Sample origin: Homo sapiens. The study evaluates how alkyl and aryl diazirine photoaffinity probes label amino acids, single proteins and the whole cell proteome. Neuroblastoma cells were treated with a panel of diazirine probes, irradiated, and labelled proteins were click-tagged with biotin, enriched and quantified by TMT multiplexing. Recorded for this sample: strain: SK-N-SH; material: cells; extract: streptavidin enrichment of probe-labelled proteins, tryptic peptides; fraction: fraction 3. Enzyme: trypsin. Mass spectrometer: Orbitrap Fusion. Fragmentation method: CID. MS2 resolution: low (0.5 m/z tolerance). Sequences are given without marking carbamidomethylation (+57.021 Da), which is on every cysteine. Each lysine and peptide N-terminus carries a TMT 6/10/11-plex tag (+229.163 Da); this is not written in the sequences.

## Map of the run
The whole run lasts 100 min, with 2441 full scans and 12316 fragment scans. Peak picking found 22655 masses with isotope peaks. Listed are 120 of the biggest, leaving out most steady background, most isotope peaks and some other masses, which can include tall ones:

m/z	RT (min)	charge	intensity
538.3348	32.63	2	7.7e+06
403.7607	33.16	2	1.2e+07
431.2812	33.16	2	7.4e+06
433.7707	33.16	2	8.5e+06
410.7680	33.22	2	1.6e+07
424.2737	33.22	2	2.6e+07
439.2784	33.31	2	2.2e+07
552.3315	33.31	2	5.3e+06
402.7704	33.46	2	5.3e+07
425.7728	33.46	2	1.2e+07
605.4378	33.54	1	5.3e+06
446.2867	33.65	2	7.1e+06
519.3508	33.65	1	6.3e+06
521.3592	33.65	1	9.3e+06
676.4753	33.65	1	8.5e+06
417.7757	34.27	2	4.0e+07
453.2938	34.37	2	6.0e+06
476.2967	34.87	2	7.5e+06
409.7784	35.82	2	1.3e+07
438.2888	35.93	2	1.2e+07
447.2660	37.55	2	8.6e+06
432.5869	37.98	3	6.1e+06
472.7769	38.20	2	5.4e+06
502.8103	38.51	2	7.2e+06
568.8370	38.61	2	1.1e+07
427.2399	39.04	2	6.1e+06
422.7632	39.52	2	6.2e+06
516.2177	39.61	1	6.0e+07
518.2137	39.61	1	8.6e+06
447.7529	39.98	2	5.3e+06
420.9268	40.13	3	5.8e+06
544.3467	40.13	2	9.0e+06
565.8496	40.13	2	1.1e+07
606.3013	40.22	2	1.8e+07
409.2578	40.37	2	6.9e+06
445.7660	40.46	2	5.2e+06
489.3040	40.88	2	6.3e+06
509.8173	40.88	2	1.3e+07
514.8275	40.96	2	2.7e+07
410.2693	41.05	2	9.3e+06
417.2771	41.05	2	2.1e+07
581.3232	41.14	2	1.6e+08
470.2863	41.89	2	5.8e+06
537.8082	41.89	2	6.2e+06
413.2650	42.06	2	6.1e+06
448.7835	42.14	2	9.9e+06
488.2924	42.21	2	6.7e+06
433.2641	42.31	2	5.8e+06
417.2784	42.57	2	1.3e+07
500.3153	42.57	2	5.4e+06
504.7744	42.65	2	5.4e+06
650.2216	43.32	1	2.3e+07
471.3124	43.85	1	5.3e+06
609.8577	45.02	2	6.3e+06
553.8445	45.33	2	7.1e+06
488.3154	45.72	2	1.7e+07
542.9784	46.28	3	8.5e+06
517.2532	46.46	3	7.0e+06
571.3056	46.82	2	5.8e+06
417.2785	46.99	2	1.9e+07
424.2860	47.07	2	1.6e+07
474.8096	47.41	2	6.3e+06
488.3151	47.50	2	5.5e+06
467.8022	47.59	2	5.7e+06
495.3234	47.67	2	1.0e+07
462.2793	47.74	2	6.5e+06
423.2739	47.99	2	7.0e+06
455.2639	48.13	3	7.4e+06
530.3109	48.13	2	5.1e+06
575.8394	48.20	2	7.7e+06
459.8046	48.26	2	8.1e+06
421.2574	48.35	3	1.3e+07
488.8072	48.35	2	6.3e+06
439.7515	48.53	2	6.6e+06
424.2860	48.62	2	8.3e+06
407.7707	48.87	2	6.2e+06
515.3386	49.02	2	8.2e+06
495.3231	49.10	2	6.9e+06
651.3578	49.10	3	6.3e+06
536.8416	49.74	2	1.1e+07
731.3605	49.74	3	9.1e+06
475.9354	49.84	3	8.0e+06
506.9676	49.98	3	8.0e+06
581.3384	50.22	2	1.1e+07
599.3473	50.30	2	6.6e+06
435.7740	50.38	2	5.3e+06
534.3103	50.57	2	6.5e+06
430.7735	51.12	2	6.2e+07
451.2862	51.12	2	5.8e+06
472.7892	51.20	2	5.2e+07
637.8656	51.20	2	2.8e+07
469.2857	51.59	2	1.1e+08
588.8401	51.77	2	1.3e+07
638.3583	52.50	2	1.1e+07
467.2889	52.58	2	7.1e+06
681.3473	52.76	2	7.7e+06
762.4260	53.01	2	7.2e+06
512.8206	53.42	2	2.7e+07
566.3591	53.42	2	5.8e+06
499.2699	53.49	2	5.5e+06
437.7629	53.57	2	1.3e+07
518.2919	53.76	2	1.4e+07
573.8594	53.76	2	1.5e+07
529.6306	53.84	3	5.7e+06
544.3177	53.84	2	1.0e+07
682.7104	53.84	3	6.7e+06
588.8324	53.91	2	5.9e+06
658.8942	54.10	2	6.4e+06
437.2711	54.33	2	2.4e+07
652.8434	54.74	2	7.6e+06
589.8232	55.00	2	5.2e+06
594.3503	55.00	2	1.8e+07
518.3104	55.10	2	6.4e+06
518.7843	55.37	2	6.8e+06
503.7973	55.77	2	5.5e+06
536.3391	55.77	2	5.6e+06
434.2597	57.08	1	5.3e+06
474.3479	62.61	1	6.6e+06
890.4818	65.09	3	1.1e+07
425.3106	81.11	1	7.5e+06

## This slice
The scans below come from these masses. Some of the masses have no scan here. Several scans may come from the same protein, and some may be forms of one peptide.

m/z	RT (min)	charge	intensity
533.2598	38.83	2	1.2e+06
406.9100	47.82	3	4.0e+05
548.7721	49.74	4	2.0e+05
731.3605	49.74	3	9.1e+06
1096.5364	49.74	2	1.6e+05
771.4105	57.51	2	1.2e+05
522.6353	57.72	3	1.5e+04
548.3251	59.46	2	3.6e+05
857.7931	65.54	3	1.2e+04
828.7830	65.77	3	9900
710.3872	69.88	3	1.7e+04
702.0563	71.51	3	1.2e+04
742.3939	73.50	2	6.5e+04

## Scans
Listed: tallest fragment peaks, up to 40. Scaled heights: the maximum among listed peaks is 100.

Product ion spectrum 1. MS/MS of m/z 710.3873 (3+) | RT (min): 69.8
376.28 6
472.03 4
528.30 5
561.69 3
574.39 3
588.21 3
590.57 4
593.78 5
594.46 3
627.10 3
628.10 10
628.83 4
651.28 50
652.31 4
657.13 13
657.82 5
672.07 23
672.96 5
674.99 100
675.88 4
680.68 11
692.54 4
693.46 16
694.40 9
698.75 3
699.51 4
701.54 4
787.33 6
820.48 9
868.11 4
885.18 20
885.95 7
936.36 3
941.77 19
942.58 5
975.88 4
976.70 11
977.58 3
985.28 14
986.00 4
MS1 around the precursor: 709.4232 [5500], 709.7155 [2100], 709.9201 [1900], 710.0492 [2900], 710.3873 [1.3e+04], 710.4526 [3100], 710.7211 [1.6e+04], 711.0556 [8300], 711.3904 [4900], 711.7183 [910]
Peaks accounted for:
m/z 651.28: y12++
m/z 672.07: b10++
m/z 885.18: b14++
m/z 941.77: b15++
m/z 985.28: b16++
m/z 820.48: b13++
m/z 787.33: y8
Candidate: AVDQSVLLMRPEAELSAA (prob. 0.99)
Protein: Alpha-2-macroglobulin (A2M, Q7SIH1, Bos taurus), a common contaminant

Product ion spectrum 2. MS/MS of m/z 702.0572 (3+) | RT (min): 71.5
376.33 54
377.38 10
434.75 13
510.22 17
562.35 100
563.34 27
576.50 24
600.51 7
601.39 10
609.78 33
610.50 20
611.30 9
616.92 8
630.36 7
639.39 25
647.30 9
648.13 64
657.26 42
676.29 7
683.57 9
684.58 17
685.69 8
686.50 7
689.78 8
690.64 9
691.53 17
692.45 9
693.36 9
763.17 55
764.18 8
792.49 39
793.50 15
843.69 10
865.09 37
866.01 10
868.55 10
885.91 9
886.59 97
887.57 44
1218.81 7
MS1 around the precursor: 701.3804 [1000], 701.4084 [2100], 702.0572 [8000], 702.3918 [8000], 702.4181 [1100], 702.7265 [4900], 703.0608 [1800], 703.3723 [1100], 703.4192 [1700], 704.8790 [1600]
Peaks accounted for:
m/z 562.35: y2
m/z 886.59: b6
m/z 648.13: b10-H2O++
m/z 763.17: b12-H2O++
m/z 376.33: y1
m/z 887.57: b6 iso1
m/z 657.26: b10++
m/z 792.49: y4
m/z 865.09: b13++
m/z 609.78: y8++
m/z 563.34: y2 iso1
m/z 691.53: y3
m/z 793.50: y4 iso1
m/z 377.38: y1 iso1
m/z 868.55: b6-H2O
m/z 692.45: y3 iso1
m/z 1218.81: y8
m/z 600.51: b9++
Candidate: EVEVTVPDTITEWK (prob. 0.90)
Protein: Alpha-2-macroglobulin (A2M, Q7SIH1, Bos taurus), a common contaminant

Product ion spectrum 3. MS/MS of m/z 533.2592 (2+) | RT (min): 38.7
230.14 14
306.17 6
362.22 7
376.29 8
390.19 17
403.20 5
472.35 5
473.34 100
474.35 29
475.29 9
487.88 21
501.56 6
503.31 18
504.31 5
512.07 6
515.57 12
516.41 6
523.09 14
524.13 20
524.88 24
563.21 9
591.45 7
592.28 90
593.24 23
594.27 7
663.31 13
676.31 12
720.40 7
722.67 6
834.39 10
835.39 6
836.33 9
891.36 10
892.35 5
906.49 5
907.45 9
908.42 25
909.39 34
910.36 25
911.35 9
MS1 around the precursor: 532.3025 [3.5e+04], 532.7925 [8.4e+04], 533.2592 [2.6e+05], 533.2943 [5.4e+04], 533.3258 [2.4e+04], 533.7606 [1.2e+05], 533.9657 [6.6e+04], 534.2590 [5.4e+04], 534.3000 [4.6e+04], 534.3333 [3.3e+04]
Peaks accounted for:
m/z 524.13: p-H2O++
m/z 503.31: b2
m/z 390.19: b1
m/z 663.31: b3
m/z 676.31: y6
m/z 834.39: b5
m/z 891.36: b6
m/z 563.21: y5
m/z 720.40: b4
m/z 362.22: a1
m/z 835.39: b5 iso1
m/z 892.35: b6 iso1
m/z 403.20: y4
m/z 504.31: b2 iso1
Candidate: CICGNGR (prob. 0.99)
Protein: Alpha-2-macroglobulin (A2M, Q7SIH1, Bos taurus), a common contaminant

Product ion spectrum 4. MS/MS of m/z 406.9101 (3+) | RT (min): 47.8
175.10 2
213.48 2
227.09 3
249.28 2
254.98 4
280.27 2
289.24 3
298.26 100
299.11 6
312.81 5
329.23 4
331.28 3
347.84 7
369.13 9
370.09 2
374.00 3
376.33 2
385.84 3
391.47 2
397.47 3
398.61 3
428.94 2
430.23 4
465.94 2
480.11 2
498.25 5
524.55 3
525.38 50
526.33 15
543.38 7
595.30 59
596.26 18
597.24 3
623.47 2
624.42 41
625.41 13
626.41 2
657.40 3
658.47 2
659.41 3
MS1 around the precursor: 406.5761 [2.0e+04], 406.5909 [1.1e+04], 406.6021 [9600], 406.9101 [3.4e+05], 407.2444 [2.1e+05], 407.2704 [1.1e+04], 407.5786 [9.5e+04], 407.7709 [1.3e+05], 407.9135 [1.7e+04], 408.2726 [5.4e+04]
Peaks accounted for:
m/z 298.26: y5++
m/z 595.30: y5
m/z 525.38: b3
m/z 624.42: b4
m/z 596.26: y5 iso1
m/z 526.33: b3 iso1
m/z 625.41: b4 iso1
m/z 369.13: y3
m/z 347.84: y6++
m/z 312.81: b4++
m/z 498.25: y4
m/z 329.23: b1
m/z 370.09: y3 iso1
m/z 175.10: y1
Candidate: VPVVPEHGR (prob. 0.99)
Protein: Alpha-2-macroglobulin (A2M, Q7SIH1, Bos taurus), a common contaminant

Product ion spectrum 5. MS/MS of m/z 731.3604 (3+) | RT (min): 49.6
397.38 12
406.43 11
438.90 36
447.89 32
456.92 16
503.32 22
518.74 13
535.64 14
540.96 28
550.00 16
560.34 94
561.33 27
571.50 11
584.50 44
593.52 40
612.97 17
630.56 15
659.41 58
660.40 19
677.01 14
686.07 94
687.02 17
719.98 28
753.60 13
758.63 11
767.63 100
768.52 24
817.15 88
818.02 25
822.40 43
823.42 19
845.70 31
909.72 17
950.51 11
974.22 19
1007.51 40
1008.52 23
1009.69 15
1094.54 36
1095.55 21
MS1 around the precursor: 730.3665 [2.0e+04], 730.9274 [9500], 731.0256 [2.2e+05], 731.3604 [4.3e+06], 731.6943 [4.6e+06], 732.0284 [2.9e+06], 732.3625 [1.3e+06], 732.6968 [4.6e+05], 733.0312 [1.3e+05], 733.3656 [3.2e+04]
Peaks accounted for:
m/z 767.63: b12++
m/z 560.34: y6
m/z 686.07: b11++
m/z 817.15: b13++
m/z 659.41: y7
m/z 584.50: b9-H2O++
m/z 822.40: y8
m/z 593.52: b9++
m/z 1007.51: y10
m/z 1094.54: y11
m/z 845.70: b14++
m/z 561.33: y6 iso1
m/z 1008.52: y10 iso1
m/z 503.32: y5
m/z 1095.55: y11 iso1
m/z 974.22: b17++
m/z 823.42: y8 iso1
m/z 660.40: y7 iso1
m/z 612.97: b10-H2O++
m/z 909.72: b16++
m/z 550.00: b8++
m/z 456.92: b7++
m/z 677.01: b11-H2O++
m/z 950.51: y9
m/z 406.43: b6++
m/z 758.63: b12-H2O++
Candidate: NAHSATTWSGQYVGGAEAR (prob. 0.99)
Protein: Streptavidin (P22629, Streptomyces avidinii), a common contaminant

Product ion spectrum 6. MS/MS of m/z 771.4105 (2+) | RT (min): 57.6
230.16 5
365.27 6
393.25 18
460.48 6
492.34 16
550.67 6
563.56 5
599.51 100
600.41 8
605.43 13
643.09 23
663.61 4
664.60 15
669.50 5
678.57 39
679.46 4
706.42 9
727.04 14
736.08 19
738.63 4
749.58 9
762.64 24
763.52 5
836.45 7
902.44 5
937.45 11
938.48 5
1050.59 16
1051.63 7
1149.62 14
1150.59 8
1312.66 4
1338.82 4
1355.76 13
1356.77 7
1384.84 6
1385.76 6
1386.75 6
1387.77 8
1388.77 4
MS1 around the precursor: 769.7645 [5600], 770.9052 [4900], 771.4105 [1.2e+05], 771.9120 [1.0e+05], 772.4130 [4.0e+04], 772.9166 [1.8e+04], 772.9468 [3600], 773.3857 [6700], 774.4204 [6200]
Peaks accounted for:
m/z 599.51: b8++
m/z 678.57: b10++
m/z 762.64: p-H2O++
m/z 643.09: b9++
m/z 393.25: b1
m/z 492.34: b2
m/z 1050.59: y10
m/z 727.04: b11++
m/z 1149.62: y11
m/z 1355.76: b10
m/z 605.43: b3
m/z 937.45: y9
m/z 706.42: b4
m/z 1150.59: y11 iso1
m/z 1051.63: y10 iso1
m/z 1356.77: b10 iso1
m/z 836.45: y8
m/z 365.27: a1
m/z 763.52: b5
m/z 902.44: b6-NH3
m/z 938.48: y9 iso1
m/z 1338.82: b10-NH3
Candidate: YVLTGRYDSAPA (prob. 0.99)
Protein: Streptavidin (P22629, Streptomyces avidinii), a common contaminant

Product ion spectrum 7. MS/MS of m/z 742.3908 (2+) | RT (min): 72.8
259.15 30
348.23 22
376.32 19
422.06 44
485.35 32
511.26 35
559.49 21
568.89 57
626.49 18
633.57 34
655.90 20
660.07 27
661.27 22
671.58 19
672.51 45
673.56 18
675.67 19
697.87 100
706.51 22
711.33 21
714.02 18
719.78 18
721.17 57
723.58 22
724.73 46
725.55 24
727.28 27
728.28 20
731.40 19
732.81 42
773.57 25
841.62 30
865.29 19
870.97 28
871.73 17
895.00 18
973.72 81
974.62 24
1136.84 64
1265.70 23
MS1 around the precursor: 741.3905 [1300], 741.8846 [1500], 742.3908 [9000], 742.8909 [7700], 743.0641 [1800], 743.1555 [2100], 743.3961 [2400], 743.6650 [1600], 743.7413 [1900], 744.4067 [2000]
Peaks accounted for:
m/z 973.72: b7
m/z 1136.84: b8
m/z 672.51: b4
m/z 511.26: y4
m/z 773.57: b5
m/z 974.62: b7 iso1
m/z 1265.70: b9
m/z 348.23: y3
m/z 559.49: b3
m/z 711.33: y6
m/z 673.56: b4 iso1
Candidate: TEVLTSLYEEA (prob. 0.99)
Protein: Alpha-2-macroglobulin (A2M, Q7SIH1, Bos taurus), a common contaminant

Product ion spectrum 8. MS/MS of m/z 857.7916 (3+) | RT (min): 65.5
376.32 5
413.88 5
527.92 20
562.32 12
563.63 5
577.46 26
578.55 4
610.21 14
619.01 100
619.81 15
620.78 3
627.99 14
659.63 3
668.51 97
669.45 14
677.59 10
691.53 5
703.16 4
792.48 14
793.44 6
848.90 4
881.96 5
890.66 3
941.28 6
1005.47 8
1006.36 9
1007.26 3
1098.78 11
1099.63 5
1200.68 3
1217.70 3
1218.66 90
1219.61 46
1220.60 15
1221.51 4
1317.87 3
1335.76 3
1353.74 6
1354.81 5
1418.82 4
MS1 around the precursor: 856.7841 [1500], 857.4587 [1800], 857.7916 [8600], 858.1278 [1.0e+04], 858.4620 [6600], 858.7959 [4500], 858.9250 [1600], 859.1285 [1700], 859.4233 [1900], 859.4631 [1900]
Compared with scan 2, this peptide measures about 467.20 Da heavier. The peaks in common include scan 2's y1, y2, y3, y4, y8 and y8++. Shifted by that mass, divided by the ion's charge: scan 2's b6 to 1353.74 (b11 here), b10++ to 890.66 (b15++ here), b13++ to 1098.78 (b18++ here).
Peaks accounted for:
m/z 619.01: b10-H2O++
m/z 668.51: b11-H2O++
m/z 1218.66: y8
m/z 1219.61: y8 iso1
m/z 577.46: b9++
m/z 527.92: b8++
m/z 627.99: b10++
m/z 610.21: y8++
m/z 792.48: y4
m/z 562.32: y2
m/z 1098.78: b18++
m/z 677.59: b11++
m/z 1006.36: y15++
m/z 1005.47: b17++
m/z 941.28: b16++
m/z 1353.74: b11
m/z 793.44: y4 iso1
m/z 1354.81: b11 iso1
m/z 376.32: y1
m/z 691.53: y3
m/z 413.88: b6++
m/z 1418.82: y10
m/z 890.66: b15++
m/z 1200.68: y8-H2O
m/z 1317.87: y9
m/z 1335.76: b11-H2O
m/z 659.63: y9++
Candidate: SSGVHEVEVTVPDTITEWK (prob. 0.99)
Protein: Alpha-2-macroglobulin (A2M, Q7SIH1, Bos taurus), a common contaminant

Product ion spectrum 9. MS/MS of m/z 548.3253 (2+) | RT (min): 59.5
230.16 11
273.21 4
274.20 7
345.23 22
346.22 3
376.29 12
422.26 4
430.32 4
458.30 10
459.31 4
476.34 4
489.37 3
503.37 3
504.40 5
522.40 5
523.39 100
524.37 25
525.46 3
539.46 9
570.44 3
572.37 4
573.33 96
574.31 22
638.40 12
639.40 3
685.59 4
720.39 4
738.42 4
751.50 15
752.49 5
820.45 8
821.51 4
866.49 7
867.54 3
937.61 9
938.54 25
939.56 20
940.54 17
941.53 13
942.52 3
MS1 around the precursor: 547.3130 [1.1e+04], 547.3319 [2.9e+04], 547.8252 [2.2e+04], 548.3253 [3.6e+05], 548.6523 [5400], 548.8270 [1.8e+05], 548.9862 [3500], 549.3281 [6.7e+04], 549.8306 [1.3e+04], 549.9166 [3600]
Peaks accounted for:
m/z 524.37: y4
m/z 345.23: b1
m/z 751.50: y6
m/z 376.29: y6++
m/z 638.40: y5
m/z 458.30: b2
m/z 539.46: p-H2O++
m/z 274.20: y2
m/z 752.49: y6 iso1
m/z 430.32: a2
m/z 459.31: b2 iso1
m/z 572.37: b3
m/z 639.40: y5 iso1
m/z 525.46: y4 iso1
Candidate: DLNIHVR (prob. 0.95)
Protein: Coiled-coil domain-containing protein 14 (CCDC14, Q49A88)

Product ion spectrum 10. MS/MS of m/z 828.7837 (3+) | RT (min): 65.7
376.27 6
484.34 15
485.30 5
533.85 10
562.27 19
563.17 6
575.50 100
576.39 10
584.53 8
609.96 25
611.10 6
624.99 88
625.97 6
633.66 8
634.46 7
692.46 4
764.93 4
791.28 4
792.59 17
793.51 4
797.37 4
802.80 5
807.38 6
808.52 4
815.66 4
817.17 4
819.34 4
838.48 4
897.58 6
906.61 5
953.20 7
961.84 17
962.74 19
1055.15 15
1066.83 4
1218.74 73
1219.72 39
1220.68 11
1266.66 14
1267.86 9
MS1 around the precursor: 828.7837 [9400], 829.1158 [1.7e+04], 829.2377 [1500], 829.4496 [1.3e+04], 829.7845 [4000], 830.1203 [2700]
Relative to scan 8, this peptide measures about 87.02 Da lighter. Shared peaks include that scan's y1, y2, y4, y8 and y8++. Shifted by that mass, divided by the ion's charge: scan 8's b8++ to 484.34 (b7++ here), b9++ to 533.85 (b8++ here), b10++ to 584.53 (b9++ here), b11 to 1266.66 (b10 here), b16++ to 897.58 (b15++ here).
Peaks accounted for:
m/z 575.50: b9-H2O++
m/z 624.99: b10-H2O++
m/z 1218.74: y8
m/z 1219.72: y8 iso1
m/z 609.96: y8++
m/z 562.27: y2
m/z 961.84: b16++
m/z 792.59: y4
m/z 484.34: b7++
m/z 1055.15: b17++
m/z 1266.66: b10
m/z 533.85: b8++
m/z 1267.86: b10 iso1
m/z 584.53: b9++
m/z 953.20: b16-H2O++
m/z 376.27: y1
m/z 563.17: y2 iso1
m/z 897.58: b15++
m/z 838.48: b6
m/z 793.51: y4 iso1
Candidate: SGVHEVEVTVPDTITEWK (prob. 0.99)
Protein: Alpha-2-macroglobulin (A2M, Q7SIH1, Bos taurus), a common contaminant

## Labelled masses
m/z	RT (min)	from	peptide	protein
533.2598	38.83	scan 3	CICGNGR	A2M of Bos taurus, a contaminant
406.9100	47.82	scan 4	VPVVPEHGR	A2M of Bos taurus, a contaminant
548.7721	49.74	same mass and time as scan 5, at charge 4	NAHSATTWSGQYVGGAEAR	Streptavidin (P22629) of Streptomyces avidinii, a contaminant
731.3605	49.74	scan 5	NAHSATTWSGQYVGGAEAR	Streptavidin (P22629) of Streptomyces avidinii, a contaminant
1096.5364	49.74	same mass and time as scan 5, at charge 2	NAHSATTWSGQYVGGAEAR	Streptavidin (P22629) of Streptomyces avidinii, a contaminant
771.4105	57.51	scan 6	YVLTGRYDSAPA	Streptavidin (P22629) of Streptomyces avidinii, a contaminant
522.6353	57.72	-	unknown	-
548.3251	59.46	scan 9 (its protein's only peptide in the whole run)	DLNIHVR	CCDC14 (rests on one peptide)
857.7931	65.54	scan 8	SSGVHEVEVTVPDTITEWK	A2M of Bos taurus, a contaminant
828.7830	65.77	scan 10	SGVHEVEVTVPDTITEWK	A2M of Bos taurus, a contaminant
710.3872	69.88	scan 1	AVDQSVLLMRPEAELSAA	A2M of Bos taurus, a contaminant
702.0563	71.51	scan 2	EVEVTVPDTITEWK	A2M of Bos taurus, a contaminant
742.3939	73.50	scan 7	TEVLTSLYEEA	A2M of Bos taurus, a contaminant

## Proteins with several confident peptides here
- Scans 1, 2, 3, 4, 7, 8 and 10: 7 peptides of Alpha-2-macroglobulin (A2M, Q7SIH1, Bos taurus), a common contaminant. These scans cover residues 599-616, 750-768, 848-854, 888-896 and 1201-1211 of its 1510 residues.
- Scans 5 and 6: 2 peptides of Streptavidin (P22629, Streptomyces avidinii), a common contaminant. These scans cover residues 78-89 and 109-127 of its 183 residues.